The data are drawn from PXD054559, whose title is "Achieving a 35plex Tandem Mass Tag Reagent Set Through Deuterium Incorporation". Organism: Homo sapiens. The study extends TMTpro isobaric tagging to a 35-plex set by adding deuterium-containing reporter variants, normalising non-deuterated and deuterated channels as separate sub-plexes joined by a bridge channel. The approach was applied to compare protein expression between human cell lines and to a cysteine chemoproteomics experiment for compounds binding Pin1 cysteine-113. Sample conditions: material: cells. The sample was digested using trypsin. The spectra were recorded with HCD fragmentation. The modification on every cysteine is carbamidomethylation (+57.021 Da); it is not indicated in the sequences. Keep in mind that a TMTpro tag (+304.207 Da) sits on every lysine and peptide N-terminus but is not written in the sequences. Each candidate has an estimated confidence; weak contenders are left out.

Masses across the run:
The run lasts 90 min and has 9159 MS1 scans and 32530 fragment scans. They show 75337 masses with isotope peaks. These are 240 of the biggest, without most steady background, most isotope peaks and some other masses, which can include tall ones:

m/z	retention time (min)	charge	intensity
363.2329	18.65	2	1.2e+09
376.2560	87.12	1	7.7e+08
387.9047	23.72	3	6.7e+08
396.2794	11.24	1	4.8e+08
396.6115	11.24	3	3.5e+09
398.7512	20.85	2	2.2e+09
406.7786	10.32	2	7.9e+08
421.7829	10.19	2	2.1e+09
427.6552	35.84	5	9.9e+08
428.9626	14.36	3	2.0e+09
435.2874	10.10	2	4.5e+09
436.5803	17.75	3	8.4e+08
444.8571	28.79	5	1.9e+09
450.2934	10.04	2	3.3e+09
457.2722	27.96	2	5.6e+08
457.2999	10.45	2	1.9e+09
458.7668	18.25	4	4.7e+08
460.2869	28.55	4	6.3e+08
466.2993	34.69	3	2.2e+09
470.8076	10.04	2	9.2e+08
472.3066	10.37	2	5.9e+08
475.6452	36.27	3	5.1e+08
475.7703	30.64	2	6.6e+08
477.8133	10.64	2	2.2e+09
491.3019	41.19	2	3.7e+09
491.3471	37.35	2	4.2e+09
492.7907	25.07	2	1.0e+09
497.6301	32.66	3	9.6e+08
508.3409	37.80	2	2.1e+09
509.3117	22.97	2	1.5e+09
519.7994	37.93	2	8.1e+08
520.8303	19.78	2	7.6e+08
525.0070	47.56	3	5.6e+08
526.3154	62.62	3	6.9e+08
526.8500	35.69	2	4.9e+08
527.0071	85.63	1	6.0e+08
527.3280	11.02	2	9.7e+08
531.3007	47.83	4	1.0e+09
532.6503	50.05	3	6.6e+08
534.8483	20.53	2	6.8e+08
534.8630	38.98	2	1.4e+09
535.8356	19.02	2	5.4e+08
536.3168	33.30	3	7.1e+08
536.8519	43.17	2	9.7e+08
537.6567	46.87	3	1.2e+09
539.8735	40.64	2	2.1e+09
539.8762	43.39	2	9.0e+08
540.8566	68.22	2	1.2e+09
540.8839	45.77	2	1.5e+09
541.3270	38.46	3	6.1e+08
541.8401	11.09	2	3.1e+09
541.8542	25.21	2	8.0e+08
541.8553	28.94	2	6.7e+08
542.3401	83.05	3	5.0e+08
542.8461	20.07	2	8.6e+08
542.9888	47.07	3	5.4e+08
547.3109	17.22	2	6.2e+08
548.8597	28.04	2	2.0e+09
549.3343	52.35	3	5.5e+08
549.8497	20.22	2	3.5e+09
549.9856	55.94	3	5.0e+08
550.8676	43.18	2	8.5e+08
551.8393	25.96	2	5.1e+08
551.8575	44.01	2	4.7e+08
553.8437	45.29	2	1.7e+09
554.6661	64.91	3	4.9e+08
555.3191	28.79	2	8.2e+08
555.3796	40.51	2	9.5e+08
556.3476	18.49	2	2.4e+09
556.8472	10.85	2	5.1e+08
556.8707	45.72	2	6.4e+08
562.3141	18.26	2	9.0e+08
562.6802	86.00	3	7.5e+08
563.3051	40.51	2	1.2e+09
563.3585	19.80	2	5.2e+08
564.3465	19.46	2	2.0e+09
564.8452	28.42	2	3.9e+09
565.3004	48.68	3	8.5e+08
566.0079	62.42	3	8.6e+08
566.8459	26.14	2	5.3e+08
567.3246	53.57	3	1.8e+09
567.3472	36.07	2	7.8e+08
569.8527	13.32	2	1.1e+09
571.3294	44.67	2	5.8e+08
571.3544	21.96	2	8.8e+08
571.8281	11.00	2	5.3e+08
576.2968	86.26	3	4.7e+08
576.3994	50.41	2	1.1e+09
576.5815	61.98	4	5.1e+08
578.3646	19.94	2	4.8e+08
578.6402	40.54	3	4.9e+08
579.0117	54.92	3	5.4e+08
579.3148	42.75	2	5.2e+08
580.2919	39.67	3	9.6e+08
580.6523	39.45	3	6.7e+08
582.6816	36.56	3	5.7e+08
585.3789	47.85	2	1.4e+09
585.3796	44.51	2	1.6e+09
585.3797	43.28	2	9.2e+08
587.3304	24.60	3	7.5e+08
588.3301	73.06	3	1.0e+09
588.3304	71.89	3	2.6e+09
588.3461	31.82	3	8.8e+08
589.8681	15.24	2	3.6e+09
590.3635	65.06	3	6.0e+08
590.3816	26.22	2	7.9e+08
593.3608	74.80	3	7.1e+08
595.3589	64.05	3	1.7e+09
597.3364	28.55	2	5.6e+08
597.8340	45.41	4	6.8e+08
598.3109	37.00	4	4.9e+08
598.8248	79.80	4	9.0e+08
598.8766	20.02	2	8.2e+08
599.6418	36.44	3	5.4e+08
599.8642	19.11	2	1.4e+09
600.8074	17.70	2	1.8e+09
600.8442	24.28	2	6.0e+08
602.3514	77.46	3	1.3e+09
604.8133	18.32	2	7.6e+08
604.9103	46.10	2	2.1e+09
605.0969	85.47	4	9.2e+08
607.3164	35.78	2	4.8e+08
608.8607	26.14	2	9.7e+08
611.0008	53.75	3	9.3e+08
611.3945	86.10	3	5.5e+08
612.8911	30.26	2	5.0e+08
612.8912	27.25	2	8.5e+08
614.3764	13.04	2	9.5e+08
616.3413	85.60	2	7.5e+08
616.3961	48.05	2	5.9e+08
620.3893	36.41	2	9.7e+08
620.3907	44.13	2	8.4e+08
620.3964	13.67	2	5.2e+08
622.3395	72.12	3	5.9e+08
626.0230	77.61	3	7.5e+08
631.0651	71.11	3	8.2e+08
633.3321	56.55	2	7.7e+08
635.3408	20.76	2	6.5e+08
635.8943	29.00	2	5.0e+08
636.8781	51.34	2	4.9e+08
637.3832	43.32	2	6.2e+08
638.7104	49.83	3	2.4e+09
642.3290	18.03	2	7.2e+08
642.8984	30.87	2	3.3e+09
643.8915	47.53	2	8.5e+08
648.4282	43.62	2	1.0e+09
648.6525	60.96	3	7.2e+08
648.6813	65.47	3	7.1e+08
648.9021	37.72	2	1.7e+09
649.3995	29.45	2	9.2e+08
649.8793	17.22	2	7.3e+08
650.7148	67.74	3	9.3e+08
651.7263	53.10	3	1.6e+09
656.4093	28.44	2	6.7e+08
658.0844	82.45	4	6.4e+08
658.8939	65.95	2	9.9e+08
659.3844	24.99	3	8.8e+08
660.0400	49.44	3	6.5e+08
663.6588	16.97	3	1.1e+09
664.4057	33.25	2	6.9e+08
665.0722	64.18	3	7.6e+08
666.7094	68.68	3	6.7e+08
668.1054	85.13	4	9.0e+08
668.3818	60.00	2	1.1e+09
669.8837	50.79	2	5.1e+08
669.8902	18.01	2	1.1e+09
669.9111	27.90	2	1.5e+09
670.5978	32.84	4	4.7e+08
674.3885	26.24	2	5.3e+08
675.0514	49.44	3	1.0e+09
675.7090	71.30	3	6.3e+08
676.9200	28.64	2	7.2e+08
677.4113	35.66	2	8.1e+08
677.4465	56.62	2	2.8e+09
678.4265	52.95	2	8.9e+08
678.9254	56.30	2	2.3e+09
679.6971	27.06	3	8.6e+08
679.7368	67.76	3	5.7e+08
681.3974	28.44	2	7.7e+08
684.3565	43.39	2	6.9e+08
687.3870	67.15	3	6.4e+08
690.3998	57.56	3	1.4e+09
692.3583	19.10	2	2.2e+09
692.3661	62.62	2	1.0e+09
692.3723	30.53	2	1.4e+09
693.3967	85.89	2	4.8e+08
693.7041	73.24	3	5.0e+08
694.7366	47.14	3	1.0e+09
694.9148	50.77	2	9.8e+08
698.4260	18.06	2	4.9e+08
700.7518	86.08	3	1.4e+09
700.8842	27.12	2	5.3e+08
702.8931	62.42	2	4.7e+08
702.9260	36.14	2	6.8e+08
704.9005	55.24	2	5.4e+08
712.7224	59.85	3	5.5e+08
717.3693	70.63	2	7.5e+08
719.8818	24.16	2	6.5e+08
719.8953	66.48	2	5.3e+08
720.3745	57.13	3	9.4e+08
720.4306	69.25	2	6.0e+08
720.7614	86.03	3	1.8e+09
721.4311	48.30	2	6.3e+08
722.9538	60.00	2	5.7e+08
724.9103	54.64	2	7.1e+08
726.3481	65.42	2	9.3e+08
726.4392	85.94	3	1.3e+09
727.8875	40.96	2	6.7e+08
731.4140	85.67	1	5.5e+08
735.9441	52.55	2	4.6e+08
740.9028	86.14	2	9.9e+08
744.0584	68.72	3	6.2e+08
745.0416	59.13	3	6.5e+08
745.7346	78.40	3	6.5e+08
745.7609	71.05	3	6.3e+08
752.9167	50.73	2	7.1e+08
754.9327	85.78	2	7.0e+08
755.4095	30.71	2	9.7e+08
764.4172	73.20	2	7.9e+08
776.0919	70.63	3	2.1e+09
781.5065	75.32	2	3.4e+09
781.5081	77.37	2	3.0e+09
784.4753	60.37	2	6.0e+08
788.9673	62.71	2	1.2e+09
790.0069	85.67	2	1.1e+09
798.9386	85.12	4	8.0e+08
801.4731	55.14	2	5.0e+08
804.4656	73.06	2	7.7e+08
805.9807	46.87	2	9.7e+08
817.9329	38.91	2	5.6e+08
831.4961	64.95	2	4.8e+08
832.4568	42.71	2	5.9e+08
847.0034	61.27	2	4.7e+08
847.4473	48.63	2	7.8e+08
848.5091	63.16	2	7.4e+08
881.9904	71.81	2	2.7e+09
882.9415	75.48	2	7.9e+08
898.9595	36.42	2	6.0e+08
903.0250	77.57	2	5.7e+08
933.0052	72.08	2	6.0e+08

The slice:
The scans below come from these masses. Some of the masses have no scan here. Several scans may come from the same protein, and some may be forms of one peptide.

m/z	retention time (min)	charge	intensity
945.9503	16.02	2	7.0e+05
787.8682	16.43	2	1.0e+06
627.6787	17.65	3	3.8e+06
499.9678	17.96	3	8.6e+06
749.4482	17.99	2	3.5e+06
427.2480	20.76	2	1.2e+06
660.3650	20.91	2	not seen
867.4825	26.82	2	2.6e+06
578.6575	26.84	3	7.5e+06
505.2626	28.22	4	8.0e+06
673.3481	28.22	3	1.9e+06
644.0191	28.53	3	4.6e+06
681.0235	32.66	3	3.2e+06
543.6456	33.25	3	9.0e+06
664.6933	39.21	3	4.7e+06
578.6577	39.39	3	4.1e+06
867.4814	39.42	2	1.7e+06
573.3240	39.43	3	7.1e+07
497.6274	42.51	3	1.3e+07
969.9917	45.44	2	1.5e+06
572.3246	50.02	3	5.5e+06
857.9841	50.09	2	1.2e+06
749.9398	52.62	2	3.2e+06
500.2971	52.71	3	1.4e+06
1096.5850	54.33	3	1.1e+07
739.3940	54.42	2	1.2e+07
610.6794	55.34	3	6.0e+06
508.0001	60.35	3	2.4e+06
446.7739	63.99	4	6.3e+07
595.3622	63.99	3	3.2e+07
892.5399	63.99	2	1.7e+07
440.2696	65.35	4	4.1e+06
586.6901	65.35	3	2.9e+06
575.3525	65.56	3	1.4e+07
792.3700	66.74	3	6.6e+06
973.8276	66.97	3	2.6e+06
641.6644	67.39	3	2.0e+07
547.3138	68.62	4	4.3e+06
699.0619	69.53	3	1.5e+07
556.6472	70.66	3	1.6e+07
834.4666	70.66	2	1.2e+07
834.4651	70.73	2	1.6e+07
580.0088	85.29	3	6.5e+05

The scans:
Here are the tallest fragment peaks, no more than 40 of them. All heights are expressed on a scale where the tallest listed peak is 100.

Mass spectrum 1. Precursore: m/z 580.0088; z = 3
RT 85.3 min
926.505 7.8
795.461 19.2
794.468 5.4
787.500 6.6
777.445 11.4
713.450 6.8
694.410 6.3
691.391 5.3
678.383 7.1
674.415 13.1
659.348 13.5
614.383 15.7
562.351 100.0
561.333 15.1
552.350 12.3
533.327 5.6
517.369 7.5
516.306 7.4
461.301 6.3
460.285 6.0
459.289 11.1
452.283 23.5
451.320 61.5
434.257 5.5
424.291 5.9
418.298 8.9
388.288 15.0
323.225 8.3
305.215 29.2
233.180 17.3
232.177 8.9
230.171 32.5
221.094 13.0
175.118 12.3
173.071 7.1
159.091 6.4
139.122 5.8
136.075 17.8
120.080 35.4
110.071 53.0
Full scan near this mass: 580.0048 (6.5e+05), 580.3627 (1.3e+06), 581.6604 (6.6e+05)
Proposed sequence: EFITMVVYK 99%
Marked peaks: immonium F (120.080), immonium Y (136.075), cleaved tag (305.215), b1 (434.257), y1 (451.320), y2 (614.383), b3 (694.410), y3 (713.450), b4-H2O (777.445), b4 (795.461), b5 (926.505)

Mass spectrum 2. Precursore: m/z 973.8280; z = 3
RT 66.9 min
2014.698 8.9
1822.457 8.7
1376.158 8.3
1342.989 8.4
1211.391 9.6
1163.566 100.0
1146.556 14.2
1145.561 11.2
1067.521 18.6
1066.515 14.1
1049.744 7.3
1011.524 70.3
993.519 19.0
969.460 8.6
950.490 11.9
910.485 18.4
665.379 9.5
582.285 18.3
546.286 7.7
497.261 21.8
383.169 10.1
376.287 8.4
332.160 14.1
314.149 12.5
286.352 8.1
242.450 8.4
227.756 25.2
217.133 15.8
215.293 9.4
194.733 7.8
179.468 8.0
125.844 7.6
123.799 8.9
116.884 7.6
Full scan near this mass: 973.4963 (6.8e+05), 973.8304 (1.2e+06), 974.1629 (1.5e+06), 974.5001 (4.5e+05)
Proposed sequence: VSSSSGTTPFSSAAALPPGSYASLESR via the M+1 peak 60% or another sequence or form 40%
Marked peaks: internal PFS-H2O (314.149), internal PFS (332.160), a1 (376.287), y11++ (582.285), b4 (665.379), b7 (910.485), y9 (969.460), b8-H2O (993.519), b8 (1011.524), y10 (1066.515), y10 isotope (1067.521), y11-H2O (1145.561), y11-H2O isotope (1146.556), y11 (1163.566)

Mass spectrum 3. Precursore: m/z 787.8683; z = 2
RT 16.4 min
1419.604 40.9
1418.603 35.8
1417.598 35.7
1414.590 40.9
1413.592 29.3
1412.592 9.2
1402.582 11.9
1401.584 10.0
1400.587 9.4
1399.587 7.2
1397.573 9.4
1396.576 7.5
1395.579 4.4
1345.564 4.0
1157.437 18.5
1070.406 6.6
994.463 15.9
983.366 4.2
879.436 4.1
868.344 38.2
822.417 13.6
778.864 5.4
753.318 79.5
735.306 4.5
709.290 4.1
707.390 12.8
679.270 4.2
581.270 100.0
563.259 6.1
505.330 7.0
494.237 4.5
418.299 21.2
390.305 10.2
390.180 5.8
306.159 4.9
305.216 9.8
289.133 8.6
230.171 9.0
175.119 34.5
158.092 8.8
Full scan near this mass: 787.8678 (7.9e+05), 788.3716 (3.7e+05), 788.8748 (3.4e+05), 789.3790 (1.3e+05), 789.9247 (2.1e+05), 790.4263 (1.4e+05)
Proposed sequence: LSSDDGDSSTMR 99%
Marked peaks: y1-NH3 (158.092), y1 (175.119), y2-NH3 (289.133), cleaved tag (305.216), y2 (306.159), y3-NH3 (390.180), a1 (390.305), b1 (418.299), y4 (494.237), b2 (505.330), y5-H2O (563.259), y5 (581.270), y6-NH3 (679.270), b4 (707.390), y7-H2O (735.306), y7 (753.318), prec-H2O++ (778.864), b5 (822.417), y8 (868.344), b6 (879.436), y9 (983.366), b7 (994.463), y10 (1070.406), y11 (1157.437)

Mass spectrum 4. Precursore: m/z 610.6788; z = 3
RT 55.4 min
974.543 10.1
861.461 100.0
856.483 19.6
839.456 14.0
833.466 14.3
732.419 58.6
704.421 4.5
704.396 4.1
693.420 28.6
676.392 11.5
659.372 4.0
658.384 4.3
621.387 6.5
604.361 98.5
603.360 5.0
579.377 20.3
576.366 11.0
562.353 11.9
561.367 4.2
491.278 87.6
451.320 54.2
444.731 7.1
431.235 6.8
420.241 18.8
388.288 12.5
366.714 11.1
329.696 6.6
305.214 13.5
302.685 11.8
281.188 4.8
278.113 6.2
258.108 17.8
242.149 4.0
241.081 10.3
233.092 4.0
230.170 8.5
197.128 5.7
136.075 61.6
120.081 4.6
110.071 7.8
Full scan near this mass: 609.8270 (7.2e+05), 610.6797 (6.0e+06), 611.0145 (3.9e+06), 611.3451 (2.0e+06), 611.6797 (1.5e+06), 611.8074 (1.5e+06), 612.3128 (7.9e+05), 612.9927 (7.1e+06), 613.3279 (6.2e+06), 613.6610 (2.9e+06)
Proposed sequence: DALQEIYNQK 99%
Marked peaks: immonium Y (136.075), internal LQ (242.149), internal QE (258.108), internal YN (278.113), cleaved tag (305.214), b1 (420.241), y1 (451.320), b2 (491.278), y2-H2O (561.367), y2-NH3 (562.353), a3 (576.366), y2 (579.377), b3 (604.361), y3-NH3 (676.392), y3 (693.420), a4 (704.421), b4 (732.419), a5 (833.466), y4-NH3 (839.456), y4 (856.483), b5 (861.461), b6 (974.543)

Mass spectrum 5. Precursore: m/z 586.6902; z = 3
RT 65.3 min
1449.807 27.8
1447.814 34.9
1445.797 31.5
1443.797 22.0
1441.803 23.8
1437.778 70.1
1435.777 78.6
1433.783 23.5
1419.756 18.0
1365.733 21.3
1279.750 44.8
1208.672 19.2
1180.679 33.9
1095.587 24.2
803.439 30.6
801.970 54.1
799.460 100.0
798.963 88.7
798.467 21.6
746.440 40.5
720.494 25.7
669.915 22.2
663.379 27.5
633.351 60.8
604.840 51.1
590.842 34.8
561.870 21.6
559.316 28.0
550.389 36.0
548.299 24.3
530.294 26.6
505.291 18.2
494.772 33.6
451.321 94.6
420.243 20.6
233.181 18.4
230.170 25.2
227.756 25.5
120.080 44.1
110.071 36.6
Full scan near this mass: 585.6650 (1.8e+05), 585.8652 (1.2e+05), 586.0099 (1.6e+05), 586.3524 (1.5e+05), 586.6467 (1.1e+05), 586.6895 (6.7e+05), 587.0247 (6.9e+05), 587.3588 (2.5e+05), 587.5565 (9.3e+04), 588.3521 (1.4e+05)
Proposed sequence: DRPFFAGLVK 99%
Marked peaks: immonium F (120.080), b1 (420.243), y1 (451.321), b7++ (548.299), y2 (550.389), b2-NH3 (559.316), b8++ (604.840), y9++ (669.915), y4 (720.494), b4-NH3 (803.439), b7 (1095.587), a8 (1180.679), b8 (1208.672)

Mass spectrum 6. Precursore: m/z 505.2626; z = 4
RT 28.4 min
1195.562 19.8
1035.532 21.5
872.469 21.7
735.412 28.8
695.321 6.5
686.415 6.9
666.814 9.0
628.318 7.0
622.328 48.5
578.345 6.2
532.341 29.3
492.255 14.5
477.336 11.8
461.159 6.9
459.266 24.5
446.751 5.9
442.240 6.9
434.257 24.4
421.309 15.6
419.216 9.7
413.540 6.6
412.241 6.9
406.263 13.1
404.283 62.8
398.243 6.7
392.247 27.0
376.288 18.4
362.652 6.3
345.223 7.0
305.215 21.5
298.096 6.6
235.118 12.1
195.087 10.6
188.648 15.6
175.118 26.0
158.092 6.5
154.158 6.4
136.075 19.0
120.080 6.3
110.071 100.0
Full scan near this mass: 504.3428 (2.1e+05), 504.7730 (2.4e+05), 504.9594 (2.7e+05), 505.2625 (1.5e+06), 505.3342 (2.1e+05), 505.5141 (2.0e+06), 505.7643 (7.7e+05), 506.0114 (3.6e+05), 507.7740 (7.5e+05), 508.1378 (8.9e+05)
Proposed sequence: VQPGHCYHLYNGLR 99%
Marked peaks: immonium H (110.071), immonium Y (136.075), y1-NH3 (158.092), y1 (175.118), internal GH (195.087), internal HC (298.096), cleaved tag (305.215), y3 (345.223), a1 (376.288), b1 (404.283), b5++ (412.241), y4-NH3 (442.240), y4 (459.266), internal HCY (461.159), b6++ (492.255), b2 (532.341), y5 (622.328), y10++ (666.814), b4 (686.415), y11++ (695.321), y6 (735.412), y7 (872.469), y8 (1035.532), y9 (1195.562)

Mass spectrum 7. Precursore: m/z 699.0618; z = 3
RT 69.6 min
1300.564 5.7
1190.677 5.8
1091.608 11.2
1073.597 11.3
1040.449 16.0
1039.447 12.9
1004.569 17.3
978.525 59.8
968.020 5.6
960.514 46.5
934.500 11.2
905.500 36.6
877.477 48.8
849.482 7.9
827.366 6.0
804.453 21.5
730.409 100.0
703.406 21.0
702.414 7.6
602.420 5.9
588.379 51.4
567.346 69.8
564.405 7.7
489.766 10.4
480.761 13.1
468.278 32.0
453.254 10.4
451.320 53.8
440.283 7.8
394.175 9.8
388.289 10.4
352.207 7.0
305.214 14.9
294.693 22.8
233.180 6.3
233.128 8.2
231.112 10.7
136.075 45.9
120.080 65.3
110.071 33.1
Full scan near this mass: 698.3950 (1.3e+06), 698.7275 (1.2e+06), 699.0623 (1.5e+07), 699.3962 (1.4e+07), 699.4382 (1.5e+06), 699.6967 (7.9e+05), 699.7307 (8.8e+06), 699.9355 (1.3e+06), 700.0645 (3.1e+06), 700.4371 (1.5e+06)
Proposed sequence: YVYFTIVTTDHK 99%
Marked peaks: immonium H (110.071), immonium F (120.080), immonium Y (136.075), y2++ (294.693), cleaved tag (305.214), y3++ (352.207), a1 (440.283), y1 (451.320), y5++ (453.254), b1 (468.278), b2 (567.346), y2 (588.379), a3 (702.414), y3 (703.406), b3 (730.409), y4 (804.453), a4 (849.482), b4 (877.477), y5 (905.500), b5-H2O (960.514), b5 (978.525), y6 (1004.569), b6-H2O (1073.597), b6 (1091.608), b7 (1190.677)

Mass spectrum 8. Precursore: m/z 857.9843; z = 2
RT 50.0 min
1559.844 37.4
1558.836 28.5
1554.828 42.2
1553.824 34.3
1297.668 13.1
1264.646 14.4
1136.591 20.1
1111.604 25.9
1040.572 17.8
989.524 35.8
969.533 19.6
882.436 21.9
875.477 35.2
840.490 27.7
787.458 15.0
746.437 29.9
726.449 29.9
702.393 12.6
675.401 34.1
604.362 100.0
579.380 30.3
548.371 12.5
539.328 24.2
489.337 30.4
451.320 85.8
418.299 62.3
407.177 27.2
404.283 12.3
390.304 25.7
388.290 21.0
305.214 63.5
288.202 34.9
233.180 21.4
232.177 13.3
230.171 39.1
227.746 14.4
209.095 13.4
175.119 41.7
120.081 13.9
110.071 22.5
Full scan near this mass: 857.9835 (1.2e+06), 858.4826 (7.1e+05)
Proposed sequence: LADAAENFQK 99%
Marked peaks: immonium F (120.081), cleaved tag (305.214), a1 (390.304), b1 (418.299), y1 (451.320), b2 (489.337), y2 (579.380), b3 (604.362), b4 (675.401), y3 (726.449), b5 (746.437), y4 (840.490), b6 (875.477), y5 (969.533), b7 (989.524), y6 (1040.572), y7 (1111.604), b8 (1136.591), b9 (1264.646), y9 (1297.668)

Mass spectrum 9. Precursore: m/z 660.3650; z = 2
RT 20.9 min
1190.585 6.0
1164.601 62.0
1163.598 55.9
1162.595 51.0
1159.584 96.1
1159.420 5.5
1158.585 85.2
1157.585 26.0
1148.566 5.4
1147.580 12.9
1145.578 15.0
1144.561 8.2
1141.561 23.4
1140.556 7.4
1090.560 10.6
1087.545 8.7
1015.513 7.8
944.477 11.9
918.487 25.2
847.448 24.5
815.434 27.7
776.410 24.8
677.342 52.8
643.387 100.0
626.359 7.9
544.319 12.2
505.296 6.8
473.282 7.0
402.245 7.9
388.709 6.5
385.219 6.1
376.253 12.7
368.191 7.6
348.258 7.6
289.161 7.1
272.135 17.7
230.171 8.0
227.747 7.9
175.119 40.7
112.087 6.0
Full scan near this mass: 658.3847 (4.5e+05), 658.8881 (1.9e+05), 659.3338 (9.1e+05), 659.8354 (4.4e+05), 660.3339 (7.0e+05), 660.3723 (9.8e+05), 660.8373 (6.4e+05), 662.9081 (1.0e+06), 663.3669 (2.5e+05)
Proposed sequence: AEGDVAALNR 99%
Marked peaks: immonium R-NH3 (112.087), y1 (175.119), y2-NH3 (272.135), y2 (289.161), a1 (348.258), b1 (376.253), y3-NH3 (385.219), y3 (402.245), y4 (473.282), b2 (505.296), y5 (544.319), y6-NH3 (626.359), y6 (643.387), b4 (677.342), b5 (776.410), y8 (815.434), b6 (847.448), b7 (918.487), y9 (944.477)

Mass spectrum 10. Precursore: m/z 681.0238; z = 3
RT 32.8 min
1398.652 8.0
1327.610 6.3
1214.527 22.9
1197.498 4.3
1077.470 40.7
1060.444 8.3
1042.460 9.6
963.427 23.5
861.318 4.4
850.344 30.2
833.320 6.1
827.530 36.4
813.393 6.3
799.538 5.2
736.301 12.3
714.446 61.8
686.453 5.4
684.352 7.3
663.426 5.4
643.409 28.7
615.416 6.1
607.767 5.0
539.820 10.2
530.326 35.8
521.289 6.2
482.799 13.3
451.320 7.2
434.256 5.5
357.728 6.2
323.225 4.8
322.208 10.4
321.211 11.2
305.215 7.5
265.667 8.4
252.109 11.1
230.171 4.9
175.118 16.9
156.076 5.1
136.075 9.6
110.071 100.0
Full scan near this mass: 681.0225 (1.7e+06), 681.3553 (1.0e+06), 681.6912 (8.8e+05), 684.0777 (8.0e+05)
Proposed sequence: PQLAIHNINGNCTER 99%
Marked peaks: immonium H (110.071), y1 (175.118), internal HN (252.109), cleaved tag (305.215), b6++ (482.799), b2 (530.326), b7++ (539.820), y10++ (607.767), a3 (615.416), b3 (643.409), a4 (686.453), b4 (714.446), y6 (736.301), a5 (799.538), b5 (827.530), y7-NH3 (833.320), y7 (850.344), y8 (963.427), y9-NH3 (1060.444), y9 (1077.470), y10-NH3 (1197.498), y10 (1214.527), y11 (1327.610), y12 (1398.652)

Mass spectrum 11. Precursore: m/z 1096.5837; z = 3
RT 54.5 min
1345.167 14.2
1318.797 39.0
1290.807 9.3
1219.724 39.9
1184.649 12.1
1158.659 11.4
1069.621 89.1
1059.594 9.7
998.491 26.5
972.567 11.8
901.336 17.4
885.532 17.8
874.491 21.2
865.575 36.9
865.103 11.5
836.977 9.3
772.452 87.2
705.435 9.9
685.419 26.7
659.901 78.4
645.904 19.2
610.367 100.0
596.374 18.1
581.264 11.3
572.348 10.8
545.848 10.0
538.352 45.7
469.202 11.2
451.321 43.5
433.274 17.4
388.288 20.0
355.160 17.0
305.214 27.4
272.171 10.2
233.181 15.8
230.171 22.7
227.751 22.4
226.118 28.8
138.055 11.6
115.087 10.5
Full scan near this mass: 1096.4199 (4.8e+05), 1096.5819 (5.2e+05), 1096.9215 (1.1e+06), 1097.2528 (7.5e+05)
Proposed sequence: QKPQEVPQENGMEDPSISFSK 99%
Marked peaks: internal PQ (226.118), cleaved tag (305.214), internal PQE (355.160), b1 (433.274), y1 (451.321), internal PQEN (469.202), y2 (538.352), b4++ (545.848), b5++ (610.367), b6++ (659.901), y3 (685.419), y4 (772.452), b9++ (836.977), b2 (865.575), y5 (885.532), y6 (972.567), y7 (1069.621), y8 (1184.649), b5 (1219.724), a6 (1290.807), b6 (1318.797)

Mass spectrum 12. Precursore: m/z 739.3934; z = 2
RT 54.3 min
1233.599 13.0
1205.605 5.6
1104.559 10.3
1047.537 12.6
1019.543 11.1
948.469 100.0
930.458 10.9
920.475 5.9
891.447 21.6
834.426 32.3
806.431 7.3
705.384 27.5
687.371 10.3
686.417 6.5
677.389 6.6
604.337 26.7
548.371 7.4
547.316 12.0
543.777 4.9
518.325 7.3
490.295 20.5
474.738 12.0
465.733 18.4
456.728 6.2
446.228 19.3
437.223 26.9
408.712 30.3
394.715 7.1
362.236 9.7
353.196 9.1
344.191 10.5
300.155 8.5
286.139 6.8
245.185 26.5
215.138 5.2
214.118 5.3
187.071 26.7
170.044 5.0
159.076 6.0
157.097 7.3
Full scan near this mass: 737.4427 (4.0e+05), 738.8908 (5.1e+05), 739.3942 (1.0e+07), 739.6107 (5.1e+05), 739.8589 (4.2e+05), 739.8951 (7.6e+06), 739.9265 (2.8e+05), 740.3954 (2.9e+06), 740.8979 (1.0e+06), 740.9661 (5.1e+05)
Proposed sequence: GQGGTEGGVGELI 99%
Marked peaks: internal GV (157.097), internal GT (159.076), internal EG (187.071), internal GGV (214.118), y2 (245.185), internal VGE (286.139), internal GEL (300.155), b1 (362.236), b2 (490.295), b3 (547.316), b4 (604.337), a5 (677.389), b5-H2O (687.371), b5 (705.384), a6 (806.431), b6 (834.426), b7 (891.447), a8 (920.475), b8-H2O (930.458), b8 (948.469), a9 (1019.543), b9 (1047.537), b10 (1104.559), a11 (1205.605), b11 (1233.599)

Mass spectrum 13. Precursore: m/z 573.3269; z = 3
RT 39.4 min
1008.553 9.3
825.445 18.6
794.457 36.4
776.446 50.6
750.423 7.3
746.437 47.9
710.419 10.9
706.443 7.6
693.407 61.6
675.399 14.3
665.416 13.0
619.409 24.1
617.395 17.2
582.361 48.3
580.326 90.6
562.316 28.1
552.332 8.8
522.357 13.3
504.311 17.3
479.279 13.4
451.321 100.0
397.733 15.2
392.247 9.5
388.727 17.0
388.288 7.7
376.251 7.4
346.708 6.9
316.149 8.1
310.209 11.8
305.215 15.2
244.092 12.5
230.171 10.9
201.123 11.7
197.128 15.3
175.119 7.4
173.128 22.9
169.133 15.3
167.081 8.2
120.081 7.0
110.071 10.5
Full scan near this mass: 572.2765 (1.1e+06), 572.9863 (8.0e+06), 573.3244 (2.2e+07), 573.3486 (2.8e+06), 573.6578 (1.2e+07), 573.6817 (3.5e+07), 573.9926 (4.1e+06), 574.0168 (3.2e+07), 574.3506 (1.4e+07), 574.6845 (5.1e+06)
Proposed sequence: SSTITVDQMK 99%
Marked peaks: internal TV-CO (173.128), internal TV (201.123), internal DQ (244.092), cleaved tag (305.215), internal TVD (316.149), b1 (392.247), y1 (451.321), b2 (479.279), a3 (552.332), b3-H2O (562.316), b3 (580.326), y2 (582.361), a4 (665.416), b4-H2O (675.399), b4 (693.407), y3 (710.419), b5-H2O (776.446), b5 (794.457), y4 (825.445), b7 (1008.553)
Further peaks fit a co-eluting peptide: AQLEPVASPAK [z=3] - b2 (504.311), y2 (522.357), b3 (617.395), y3 (619.409), y4 (706.443), b4 (746.437)

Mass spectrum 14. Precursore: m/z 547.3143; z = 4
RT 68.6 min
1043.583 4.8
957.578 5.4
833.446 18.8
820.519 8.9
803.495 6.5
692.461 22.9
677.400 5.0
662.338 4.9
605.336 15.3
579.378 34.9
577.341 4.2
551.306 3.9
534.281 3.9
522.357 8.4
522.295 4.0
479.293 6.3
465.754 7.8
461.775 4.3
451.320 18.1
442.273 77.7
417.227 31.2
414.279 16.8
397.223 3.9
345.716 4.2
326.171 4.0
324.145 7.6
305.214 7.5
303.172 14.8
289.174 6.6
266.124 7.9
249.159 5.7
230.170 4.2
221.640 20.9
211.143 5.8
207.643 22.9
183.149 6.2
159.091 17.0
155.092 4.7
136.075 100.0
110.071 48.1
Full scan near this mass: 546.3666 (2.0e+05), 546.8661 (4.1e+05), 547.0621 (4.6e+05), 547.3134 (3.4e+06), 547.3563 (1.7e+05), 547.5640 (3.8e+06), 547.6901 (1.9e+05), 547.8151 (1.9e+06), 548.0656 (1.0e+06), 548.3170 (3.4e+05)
Proposed sequence: HYLDPLWHQLGAK 99%
Marked peaks: immonium H (110.071), immonium Y (136.075), immonium W (159.091), internal PL-CO (183.149), internal PL (211.143), b1++ (221.640), internal HQ (266.124), b2++ (303.172), cleaved tag (305.214), internal WH (324.145), internal LDP (326.171), internal PLW (397.223), a1 (414.279), b4++ (417.227), b1 (442.273), y1 (451.320), b5++ (465.754), y6++ (479.293), b6++ (522.295), y2 (522.357), internal PLWH (534.281), a2 (577.341), y3 (579.378), b2 (605.336), internal PLWHQ (662.338), y9++ (677.400), y4 (692.461), y5-NH3 (803.495), y5 (820.519), b4 (833.446), y6 (957.578), b6 (1043.583)

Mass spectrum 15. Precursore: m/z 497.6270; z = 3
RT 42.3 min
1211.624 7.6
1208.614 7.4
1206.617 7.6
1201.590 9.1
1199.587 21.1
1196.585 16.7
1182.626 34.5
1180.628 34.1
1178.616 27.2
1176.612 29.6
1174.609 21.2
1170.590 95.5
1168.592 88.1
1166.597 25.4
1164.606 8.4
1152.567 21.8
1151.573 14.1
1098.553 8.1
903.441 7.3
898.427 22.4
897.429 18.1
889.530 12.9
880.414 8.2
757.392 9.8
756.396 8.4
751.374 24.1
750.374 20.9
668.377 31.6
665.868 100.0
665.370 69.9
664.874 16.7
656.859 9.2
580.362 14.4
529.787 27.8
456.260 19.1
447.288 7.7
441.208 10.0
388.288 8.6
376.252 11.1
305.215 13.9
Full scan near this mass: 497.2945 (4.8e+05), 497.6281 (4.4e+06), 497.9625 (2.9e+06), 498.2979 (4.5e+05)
Proposed sequence: AAITSYEK 90%
Marked peaks: cleaved tag (305.215), b1 (376.252), b2 (447.288), y2 (580.362)

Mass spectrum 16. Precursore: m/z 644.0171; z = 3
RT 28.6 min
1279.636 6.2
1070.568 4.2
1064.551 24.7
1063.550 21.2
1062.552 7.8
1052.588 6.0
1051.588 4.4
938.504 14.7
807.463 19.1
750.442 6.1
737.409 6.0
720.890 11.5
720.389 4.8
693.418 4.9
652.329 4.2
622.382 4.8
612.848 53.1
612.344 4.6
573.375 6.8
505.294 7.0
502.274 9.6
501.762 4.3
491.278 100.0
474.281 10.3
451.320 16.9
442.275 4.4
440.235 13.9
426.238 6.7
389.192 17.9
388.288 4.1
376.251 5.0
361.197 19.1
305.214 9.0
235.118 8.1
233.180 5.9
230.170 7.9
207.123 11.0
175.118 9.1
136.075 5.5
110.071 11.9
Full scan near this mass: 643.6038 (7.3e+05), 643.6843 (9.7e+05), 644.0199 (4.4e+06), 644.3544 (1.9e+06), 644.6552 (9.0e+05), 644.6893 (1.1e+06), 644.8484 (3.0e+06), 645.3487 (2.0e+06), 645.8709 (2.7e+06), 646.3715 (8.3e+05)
Proposed sequence: ADPGPHLMGGGGGAK 99%
Marked peaks: immonium H (110.071), internal PH-CO (207.123), internal PH (235.118), cleaved tag (305.214), b1 (376.251), internal PGPH (389.192), b6++ (440.235), y1 (451.320), b2 (491.278), internal PGPHL (502.274), y5 (693.418), y13++ (720.389), y6 (750.442), y7 (807.463), y8 (938.504), y9 (1051.588)

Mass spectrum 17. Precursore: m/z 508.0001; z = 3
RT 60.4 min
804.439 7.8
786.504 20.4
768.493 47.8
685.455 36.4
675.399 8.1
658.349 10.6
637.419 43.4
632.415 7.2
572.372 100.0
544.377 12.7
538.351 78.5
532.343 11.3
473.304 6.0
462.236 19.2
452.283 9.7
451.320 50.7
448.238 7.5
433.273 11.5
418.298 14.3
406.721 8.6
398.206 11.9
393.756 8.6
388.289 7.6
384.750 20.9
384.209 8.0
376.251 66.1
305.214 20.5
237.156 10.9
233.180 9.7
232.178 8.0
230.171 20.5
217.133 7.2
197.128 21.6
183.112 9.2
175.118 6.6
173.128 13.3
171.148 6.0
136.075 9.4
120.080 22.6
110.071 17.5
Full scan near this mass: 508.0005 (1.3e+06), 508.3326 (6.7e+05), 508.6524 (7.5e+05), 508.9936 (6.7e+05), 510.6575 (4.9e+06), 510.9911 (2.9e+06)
Proposed sequence: APVLTVVSK 99%
Marked peaks: internal PV (197.128), cleaved tag (305.214), b1 (376.251), y1 (451.320), b2 (473.304), y2 (538.351), a3 (544.377), b3 (572.372), y3 (637.419), b4 (685.455), b5-H2O (768.493), b5 (786.504)

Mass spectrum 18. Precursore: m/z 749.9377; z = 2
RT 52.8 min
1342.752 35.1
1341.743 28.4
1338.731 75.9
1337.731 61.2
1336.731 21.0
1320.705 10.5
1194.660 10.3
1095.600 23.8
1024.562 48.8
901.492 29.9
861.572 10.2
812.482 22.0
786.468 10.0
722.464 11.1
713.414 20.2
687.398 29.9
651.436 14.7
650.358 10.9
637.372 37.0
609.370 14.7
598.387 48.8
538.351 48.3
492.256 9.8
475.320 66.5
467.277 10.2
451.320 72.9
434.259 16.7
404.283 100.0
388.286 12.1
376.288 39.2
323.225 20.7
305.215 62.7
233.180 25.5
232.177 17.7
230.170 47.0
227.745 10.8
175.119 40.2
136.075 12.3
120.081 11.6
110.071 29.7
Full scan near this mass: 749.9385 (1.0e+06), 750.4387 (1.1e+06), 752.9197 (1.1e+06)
Proposed sequence: VAPDVDFK 99%
Marked peaks: immonium F (120.081), cleaved tag (305.215), a1 (376.288), b1 (404.283), y1 (451.320), b2 (475.320), y2 (598.387), b4 (687.398), y3 (713.414), b5 (786.468), y4 (812.482), b6 (901.492), y6 (1024.562), y7 (1095.600)

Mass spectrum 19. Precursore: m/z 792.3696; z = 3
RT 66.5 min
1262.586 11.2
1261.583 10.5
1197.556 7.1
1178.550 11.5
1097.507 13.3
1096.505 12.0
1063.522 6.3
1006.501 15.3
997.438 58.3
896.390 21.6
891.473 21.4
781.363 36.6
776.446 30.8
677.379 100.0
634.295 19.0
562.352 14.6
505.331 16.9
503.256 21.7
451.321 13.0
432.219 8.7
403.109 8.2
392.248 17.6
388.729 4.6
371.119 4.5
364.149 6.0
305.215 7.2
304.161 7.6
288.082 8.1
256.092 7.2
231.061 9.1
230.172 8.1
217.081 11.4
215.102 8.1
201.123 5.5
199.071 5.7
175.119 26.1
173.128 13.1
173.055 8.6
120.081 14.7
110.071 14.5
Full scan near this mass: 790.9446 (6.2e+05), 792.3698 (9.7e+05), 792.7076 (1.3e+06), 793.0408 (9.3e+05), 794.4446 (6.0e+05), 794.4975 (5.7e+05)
Proposed sequence: SLGDVDDGDTVTDFMAQER 99%
Marked peaks: immonium F (120.081), internal GD (173.055), internal TV-CO (173.128), y1 (175.119), internal DT-H2O (199.071), internal TV (201.123), internal DV (215.102), internal DT (217.081), internal DD (231.061), internal DDG (288.082), y2 (304.161), cleaved tag (305.215), internal TDF (364.149), b1 (392.248), internal DDGD (403.109), y3 (432.219), y4 (503.256), b2 (505.331), b3 (562.352), y5 (634.295), b4 (677.379), b5 (776.446), y6 (781.363), b6 (891.473), y7 (896.390), y8 (997.438), b7 (1006.501), b8 (1063.522), y9 (1096.505), y9 isotope (1097.507), b9 (1178.550), y10 (1197.556), b10-H2O (1261.583), b10-H2O isotope (1262.586)

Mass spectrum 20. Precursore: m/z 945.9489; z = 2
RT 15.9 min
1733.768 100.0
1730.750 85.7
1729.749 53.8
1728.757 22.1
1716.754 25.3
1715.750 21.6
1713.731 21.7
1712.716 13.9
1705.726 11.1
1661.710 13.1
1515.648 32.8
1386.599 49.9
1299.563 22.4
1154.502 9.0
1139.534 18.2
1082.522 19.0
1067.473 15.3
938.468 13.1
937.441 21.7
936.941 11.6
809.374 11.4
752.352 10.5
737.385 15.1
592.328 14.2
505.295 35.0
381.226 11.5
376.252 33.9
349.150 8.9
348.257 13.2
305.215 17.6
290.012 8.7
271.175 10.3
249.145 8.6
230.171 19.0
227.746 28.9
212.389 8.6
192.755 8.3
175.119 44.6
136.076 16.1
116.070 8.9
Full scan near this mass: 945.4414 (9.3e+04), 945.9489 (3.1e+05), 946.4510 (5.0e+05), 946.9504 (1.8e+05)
Proposed sequence: AESCGSGNSTGYQIR 99%
Marked peaks: immonium Y (136.076), y1 (175.119), y2-NH3 (271.175), cleaved tag (305.215), a1 (348.257), internal GYQ (349.150), b1 (376.252), b2 (505.295), b3 (592.328), y6 (737.385), b4 (752.352), b5 (809.374), prec-H2O++ (936.941), prec-NH3++ (937.441), y8 (938.468), b8 (1067.473), y10 (1082.522), y11 (1139.534), b9 (1154.502), y12 (1299.563), y13 (1386.599), y14 (1515.648), b14 (1716.754)

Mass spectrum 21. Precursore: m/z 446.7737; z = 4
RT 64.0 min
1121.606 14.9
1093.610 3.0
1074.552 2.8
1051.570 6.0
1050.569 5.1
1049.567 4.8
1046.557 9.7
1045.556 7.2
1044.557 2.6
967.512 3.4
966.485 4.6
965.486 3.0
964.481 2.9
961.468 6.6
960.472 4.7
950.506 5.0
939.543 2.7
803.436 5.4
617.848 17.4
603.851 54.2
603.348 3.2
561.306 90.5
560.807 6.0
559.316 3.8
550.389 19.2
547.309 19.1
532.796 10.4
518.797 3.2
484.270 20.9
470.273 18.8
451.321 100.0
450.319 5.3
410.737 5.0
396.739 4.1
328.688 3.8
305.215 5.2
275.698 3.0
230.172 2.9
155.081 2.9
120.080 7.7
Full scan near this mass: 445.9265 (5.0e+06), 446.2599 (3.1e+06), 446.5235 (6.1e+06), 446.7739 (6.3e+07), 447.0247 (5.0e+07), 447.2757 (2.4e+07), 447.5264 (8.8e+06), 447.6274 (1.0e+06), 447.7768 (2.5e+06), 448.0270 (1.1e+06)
Proposed sequence: DRPFFPGLVK 99%
Marked peaks: immonium F (120.080), internal PG (155.081), y2++ (275.698), cleaved tag (305.215), b3-NH3++ (328.688), b4++ (410.737), y1 (451.321), b5++ (484.270), b6++ (532.796), y2 (550.389), b2-NH3 (559.316), b7++ (561.306), b8++ (617.848), b4-NH3 (803.436), b5-NH3 (950.506), a7 (1093.610), b7 (1121.606)

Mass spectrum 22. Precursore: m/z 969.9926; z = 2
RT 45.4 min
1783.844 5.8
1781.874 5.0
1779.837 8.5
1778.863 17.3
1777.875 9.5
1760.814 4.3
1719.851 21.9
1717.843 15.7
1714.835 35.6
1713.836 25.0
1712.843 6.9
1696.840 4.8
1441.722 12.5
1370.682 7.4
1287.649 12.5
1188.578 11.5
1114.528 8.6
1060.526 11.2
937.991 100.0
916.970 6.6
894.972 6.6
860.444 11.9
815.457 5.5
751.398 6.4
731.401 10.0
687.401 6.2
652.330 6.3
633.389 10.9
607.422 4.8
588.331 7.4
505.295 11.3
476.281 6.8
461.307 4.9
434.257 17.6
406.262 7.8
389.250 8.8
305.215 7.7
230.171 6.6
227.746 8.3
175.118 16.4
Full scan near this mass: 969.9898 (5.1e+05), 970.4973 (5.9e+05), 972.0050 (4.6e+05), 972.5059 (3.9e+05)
Proposed sequence: EAM(ox)VQAEEAAAEITR 99%
Marked peaks: y1 (175.118), cleaved tag (305.215), y3 (389.250), a1 (406.262), b1 (434.257), b2 (505.295), b3-CH4SO (588.331), b3 (652.330), b4-CH4SO (687.401), y7 (731.401), b4 (751.398), b5-CH4SO (815.457), y8 (860.444), prec-CH4SO++ (937.991), y10 (1060.526), y11 (1188.578), y12 (1287.649), y13-CH4SO (1370.682), y14-CH4SO (1441.722)

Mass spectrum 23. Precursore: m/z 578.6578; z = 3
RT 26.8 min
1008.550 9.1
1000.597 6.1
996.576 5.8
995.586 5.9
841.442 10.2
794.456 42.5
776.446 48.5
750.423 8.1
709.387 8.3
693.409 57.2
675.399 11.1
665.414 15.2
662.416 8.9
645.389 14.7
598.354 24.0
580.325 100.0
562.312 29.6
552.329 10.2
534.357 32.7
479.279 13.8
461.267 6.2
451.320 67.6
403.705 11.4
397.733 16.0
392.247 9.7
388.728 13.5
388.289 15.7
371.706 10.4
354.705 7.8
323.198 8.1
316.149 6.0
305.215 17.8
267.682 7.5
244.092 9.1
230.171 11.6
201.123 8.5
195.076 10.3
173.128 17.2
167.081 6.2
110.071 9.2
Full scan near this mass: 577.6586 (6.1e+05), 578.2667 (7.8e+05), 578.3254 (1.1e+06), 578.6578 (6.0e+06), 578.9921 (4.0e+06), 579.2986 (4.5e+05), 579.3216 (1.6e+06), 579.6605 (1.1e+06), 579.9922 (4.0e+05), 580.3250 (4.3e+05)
Against scan 13, the neutral mass is about 15.99 Da heavier. Shared peaks include scan 13's b1, b2, b3, b4, b5, b7 and y1. Moved by the same mass: that scan's y2 to 598.354, y4 to 841.442.
Proposed sequence: SSTITVDQM(ox)K 99%
Marked peaks: internal TV-CO (173.128), internal TV (201.123), internal DQ (244.092), cleaved tag (305.215), internal TVD (316.149), b1 (392.247), y1 (451.320), b2-H2O (461.267), b2 (479.279), y2-CH4SO (534.357), a3 (552.329), b3-H2O (562.312), b3 (580.325), y2 (598.354), y3-CH4SO (662.416), a4 (665.414), b4-H2O (675.399), b4 (693.409), y3-NH3 (709.387), b5-H2O (776.446), b5 (794.456), y4 (841.442), b7 (1008.550)

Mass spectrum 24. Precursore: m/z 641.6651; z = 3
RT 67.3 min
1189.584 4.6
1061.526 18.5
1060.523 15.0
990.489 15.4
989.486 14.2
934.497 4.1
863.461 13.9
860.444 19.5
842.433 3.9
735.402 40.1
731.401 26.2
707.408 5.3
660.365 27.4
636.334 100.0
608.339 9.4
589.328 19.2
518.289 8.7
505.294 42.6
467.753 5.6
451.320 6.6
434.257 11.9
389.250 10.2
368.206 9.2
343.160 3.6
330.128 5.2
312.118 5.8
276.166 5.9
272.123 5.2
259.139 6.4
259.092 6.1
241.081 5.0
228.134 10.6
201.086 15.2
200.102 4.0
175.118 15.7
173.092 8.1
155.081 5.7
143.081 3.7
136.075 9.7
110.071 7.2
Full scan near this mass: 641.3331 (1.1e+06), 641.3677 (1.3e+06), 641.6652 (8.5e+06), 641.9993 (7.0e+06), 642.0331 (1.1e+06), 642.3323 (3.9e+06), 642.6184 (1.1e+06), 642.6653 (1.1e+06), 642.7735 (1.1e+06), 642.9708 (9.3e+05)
Relative to scan 22, the neutral mass is about 16.00 Da lighter. Recurring here: scan 22's b1, b2, y1, y3, y7, y8 and y10. Moved by the same mass: scan 22's b3 to 636.334, b4 to 735.402.
Proposed sequence: EAMVQAEEAAAEITR 99%
Marked peaks: internal AA (143.081), internal AE-CO (173.092), y1 (175.118), internal QA (200.102), internal AE (201.086), internal VQ (228.134), internal EE-H2O (241.081), internal EE (259.092), y2-NH3 (259.139), internal EAA (272.123), y2 (276.166), internal AEE-H2O (312.118), internal AEE (330.128), internal EAAA (343.160), y3 (389.250), b1 (434.257), b2 (505.294), y4 (518.289), y5 (589.328), a3 (608.339), b3 (636.334), y6 (660.365), a4 (707.408), y7 (731.401), b4 (735.402), y8-H2O (842.433), y8 (860.444), b5 (863.461), b6 (934.497), y9 (989.486), y9 isotope (990.489), y10 (1060.523), y10 isotope (1061.526)

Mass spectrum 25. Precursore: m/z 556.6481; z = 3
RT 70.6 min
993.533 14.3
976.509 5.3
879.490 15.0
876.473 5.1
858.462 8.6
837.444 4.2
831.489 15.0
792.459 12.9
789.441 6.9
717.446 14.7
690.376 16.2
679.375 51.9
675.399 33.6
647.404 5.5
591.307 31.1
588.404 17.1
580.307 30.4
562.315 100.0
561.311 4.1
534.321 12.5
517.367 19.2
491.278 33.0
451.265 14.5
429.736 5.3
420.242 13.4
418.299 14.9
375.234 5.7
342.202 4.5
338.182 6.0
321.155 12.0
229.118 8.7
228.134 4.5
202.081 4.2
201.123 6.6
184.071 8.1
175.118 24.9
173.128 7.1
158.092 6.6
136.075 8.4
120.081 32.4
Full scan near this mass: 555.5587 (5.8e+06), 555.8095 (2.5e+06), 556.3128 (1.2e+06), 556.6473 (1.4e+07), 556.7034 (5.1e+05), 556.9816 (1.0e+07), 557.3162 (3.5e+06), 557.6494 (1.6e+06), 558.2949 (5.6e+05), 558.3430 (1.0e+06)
Proposed sequence: DAAINSLVEIYR 99%
Marked peaks: immonium Y (136.075), y1-NH3 (158.092), internal SL-CO (173.128), y1 (175.118), internal NS-H2O (184.071), internal SL (201.123), internal NS (202.081), internal IN (228.134), internal VE (229.118), y2-NH3 (321.155), y2 (338.182), internal LVE (342.202), b1 (420.242), y3 (451.265), b2 (491.278), a3 (534.321), b3 (562.315), y4 (580.307), a4 (647.404), b4 (675.399), y5 (679.375), b5 (789.441), y6 (792.459), b6-H2O (858.462), b6 (876.473), y7 (879.490), y8-NH3 (976.509), y8 (993.533)

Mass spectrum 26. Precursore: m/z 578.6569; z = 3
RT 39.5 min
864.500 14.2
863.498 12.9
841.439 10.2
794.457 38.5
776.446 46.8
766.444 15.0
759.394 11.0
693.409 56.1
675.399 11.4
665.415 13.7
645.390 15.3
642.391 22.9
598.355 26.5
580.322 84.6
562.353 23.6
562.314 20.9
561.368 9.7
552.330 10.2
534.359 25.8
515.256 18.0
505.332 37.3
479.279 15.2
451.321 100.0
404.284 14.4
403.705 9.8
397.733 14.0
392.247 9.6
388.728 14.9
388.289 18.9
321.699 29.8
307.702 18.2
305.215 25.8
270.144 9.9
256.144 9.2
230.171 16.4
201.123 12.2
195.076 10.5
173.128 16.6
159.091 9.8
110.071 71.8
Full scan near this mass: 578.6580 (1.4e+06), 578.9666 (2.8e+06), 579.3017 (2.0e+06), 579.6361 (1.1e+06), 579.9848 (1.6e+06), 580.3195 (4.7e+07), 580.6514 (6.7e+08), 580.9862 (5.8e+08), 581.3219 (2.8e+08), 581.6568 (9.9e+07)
Same precursor as scan 23, but 13 min later. The peaks in common include that scan's b1, b2, b3, b4, b5, y1, y2 and y4.
Proposed sequence: SSTITVDQM(ox)K 99%
Marked peaks: internal TV-CO (173.128), internal TV (201.123), cleaved tag (305.215), b1 (392.247), y1 (451.321), b2 (479.279), y2-CH4SO (534.359), a3 (552.330), b3-H2O (562.314), b3 (580.322), y2 (598.355), a4 (665.415), b4-H2O (675.399), b4 (693.409), b5-H2O (776.446), b5 (794.457), y4 (841.439)

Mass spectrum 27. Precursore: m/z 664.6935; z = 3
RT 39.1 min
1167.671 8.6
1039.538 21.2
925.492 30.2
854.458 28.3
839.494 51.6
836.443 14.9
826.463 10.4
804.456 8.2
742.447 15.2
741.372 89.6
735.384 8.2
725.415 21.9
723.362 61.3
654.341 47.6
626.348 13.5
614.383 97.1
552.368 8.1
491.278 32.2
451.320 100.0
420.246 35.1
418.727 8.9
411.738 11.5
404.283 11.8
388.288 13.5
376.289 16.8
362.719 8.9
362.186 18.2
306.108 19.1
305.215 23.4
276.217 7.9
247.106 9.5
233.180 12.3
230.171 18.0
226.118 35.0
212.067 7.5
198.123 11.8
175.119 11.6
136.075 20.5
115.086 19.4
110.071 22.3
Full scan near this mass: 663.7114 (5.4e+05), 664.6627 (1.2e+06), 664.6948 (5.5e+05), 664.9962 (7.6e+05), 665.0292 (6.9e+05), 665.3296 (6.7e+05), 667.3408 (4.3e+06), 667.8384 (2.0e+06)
Proposed sequence: DAYSLANNPQYK 99%
Marked peaks: immonium Y (136.075), internal PQ-CO (198.123), internal PQ (226.118), cleaved tag (305.215), y4-NH3++ (411.738), y1 (451.320), b2 (491.278), y2 (614.383), y8++ (626.348), b3 (654.341), b4-H2O (723.362), y3-NH3 (725.415), b4 (741.372), y3 (742.447), a5 (826.463), b5-H2O (836.443), y4 (839.494), b5 (854.458), b6 (925.492), b7 (1039.538)

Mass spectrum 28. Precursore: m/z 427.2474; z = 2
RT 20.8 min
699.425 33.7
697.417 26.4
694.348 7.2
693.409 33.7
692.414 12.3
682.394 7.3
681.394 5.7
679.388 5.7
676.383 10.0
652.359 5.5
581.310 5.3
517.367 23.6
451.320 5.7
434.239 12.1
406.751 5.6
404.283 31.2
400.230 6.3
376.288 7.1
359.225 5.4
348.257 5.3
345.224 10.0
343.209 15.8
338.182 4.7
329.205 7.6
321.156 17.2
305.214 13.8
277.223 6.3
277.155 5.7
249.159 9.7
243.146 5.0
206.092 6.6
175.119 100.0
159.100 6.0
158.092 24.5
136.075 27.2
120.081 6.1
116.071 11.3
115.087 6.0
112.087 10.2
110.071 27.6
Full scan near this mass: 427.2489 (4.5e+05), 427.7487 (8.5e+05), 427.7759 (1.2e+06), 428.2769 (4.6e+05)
Proposed sequence: unidentified

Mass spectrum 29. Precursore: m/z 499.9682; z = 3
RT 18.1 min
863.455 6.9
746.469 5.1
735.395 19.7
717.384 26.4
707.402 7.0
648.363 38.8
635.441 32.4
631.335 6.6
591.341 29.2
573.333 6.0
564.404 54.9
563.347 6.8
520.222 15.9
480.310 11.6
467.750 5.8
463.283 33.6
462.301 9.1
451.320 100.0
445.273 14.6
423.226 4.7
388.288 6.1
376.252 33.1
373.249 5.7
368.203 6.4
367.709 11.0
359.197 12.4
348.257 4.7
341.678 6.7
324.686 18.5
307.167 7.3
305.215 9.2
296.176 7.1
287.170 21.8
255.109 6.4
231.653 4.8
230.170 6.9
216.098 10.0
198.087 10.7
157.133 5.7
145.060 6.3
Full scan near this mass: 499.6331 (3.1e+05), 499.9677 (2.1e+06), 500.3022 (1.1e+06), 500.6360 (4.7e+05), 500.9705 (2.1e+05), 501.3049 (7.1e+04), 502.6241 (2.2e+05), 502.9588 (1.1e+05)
Proposed sequence: ASQGSQALK 99%
Marked peaks: internal GS (145.060), internal SQ-H2O (198.087), internal SQ (216.098), cleaved tag (305.215), a1 (348.257), b1 (376.252), b2-H2O (445.273), y1 (451.320), b2 (463.283), a3 (563.347), y2 (564.404), b3-H2O (573.333), b3 (591.341), b4-NH3 (631.335), y3 (635.441), b4 (648.363), a5 (707.402), b5-H2O (717.384), b5 (735.395), y4-NH3 (746.469), b6 (863.455)

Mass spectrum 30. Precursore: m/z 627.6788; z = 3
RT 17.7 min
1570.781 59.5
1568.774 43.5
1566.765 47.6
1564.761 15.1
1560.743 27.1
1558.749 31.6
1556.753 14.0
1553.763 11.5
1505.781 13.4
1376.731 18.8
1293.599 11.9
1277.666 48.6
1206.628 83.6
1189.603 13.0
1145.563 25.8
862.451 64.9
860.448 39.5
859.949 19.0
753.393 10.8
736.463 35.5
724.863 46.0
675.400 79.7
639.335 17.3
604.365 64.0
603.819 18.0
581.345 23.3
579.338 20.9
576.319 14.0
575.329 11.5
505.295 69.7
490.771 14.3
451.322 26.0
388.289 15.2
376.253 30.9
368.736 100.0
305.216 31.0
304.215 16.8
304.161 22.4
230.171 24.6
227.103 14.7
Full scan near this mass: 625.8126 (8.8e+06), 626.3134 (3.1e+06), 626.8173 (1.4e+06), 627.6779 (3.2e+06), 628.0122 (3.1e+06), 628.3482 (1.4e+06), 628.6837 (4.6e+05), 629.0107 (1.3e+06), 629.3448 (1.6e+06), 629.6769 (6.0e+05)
Proposed sequence: AEVAPEEDERK 99%
Marked peaks: internal PE (227.103), y2++ (304.215), cleaved tag (305.216), y3++ (368.736), b1 (376.253), y1 (451.322), y5++ (490.771), b2 (505.295), y7++ (603.819), b3 (604.365), y8++ (639.335), b4 (675.400), y3 (736.463), y10++ (753.393), b8 (1145.563), y7-NH3 (1189.603), y7 (1206.628), y8 (1277.666), y9 (1376.731), y10 (1505.781)

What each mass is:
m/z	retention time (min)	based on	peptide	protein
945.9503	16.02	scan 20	AESCGSGNSTGYQIR	DHX36
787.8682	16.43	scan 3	LSSDDGDSSTMR	NIPBL
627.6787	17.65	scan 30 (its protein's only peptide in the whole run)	AEVAPEEDERK	ATF3 (rests on one peptide)
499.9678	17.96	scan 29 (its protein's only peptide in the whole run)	ASQGSQALK	C1orf198 (rests on one peptide)
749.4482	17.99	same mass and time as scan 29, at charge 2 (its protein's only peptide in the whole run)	ASQGSQALK	C1orf198 (rests on one peptide)
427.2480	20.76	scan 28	not assigned	-
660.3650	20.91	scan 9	AEGDVAALNR	TPM4
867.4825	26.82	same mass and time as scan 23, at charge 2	SSTITVDQM(ox)K	PDCD4
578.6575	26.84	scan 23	SSTITVDQM(ox)K	PDCD4
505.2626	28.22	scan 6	VQPGHCYHLYNGLR	DHX36
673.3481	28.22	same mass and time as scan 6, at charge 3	VQPGHCYHLYNGLR	DHX36
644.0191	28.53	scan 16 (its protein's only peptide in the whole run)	ADPGPHLMGGGGGAK	SIPA1L3 (rests on one peptide)
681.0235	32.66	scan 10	PQLAIHNINGNCTER	GFM2
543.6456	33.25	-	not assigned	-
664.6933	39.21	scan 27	DAYSLANNPQYK	CAPN7
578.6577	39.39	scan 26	SSTITVDQM(ox)K	PDCD4
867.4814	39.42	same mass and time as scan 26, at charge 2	SSTITVDQM(ox)K	PDCD4
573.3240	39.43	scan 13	SSTITVDQMK	PDCD4
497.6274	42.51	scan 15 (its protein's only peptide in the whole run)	AAITSYEK	FCER1G (rests on one peptide)
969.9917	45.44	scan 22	EAM(ox)VQAEEAAAEITR	NOP56
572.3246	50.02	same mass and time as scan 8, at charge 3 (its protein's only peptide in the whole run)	LADAAENFQK	CACNA2D2 (rests on one peptide)
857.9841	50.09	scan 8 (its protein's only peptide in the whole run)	LADAAENFQK	CACNA2D2 (rests on one peptide)
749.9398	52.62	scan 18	VAPDVDFK	ACY1
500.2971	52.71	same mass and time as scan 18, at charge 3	VAPDVDFK	ACY1
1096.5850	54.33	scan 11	QKPQEVPQENGMEDPSISFSK	NOP56
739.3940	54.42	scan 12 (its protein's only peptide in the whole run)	GQGGTEGGVGELI	WRAP53 (rests on one peptide)
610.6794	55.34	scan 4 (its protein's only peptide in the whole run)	DALQEIYNQK	AGPAT3 (rests on one peptide)
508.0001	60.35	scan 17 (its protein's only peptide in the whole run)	APVLTVVSK	MYO19 (rests on one peptide)
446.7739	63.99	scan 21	DRPFFPGLVK	NME2 (or a close relative)
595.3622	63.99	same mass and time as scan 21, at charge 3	DRPFFPGLVK	NME2 (or a close relative)
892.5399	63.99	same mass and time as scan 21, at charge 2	DRPFFPGLVK	NME2 (or a close relative)
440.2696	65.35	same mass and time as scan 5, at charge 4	DRPFFAGLVK	a variant or close relative of NME2
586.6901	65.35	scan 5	DRPFFAGLVK	a variant or close relative of NME2
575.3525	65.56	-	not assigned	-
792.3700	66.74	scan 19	SLGDVDDGDTVTDFMAQER	GFM2
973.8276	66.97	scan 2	VSSSSGTTPFSSAAALPPGSYASLESR via the M+1 peak (uncertain)	a variant or close relative of CLASP1, if the peptide is right
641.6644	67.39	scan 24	EAMVQAEEAAAEITR	NOP56
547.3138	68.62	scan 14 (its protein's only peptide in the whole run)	HYLDPLWHQLGAK	ERCC4 (rests on one peptide)
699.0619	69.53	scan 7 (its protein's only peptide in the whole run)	YVYFTIVTTDHK	PHLDA2 (rests on one peptide)
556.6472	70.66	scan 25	DAAINSLVEIYR	CLASP1
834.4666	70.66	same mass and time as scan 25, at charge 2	DAAINSLVEIYR	CLASP1
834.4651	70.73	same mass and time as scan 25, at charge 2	DAAINSLVEIYR	CLASP1
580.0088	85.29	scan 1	EFITMVVYK	CAPN7

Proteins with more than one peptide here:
- Scans 1 and 27: 2 peptides of Calpain-7 (CAPN7, Q9Y6W3). These scans cover residues 562-573 and 604-612 of its 813 residues.
- Scans 5 and 21: 2 peptides of Nucleoside diphosphate kinase B (NME2, P22392) or of its close relatives.
- Scans 6 and 20: 2 peptides of ATP-dependent DNA/RNA helicase DHX36 (DHX36, Q9H2U1). These scans cover residues 281-295 and 606-619 of its 1008 residues.
- Scans 10 and 19: 2 peptides of Ribosome-releasing factor 2, mitochondrial (GFM2, Q969S9). These scans cover residues 99-117 and 395-409 of its 779 residues.
- Scans 11, 22 and 24: 2 peptides of Nucleolar protein 56 (NOP56, O00567). These scans cover residues 423-437 and 485-505 of its 594 residues.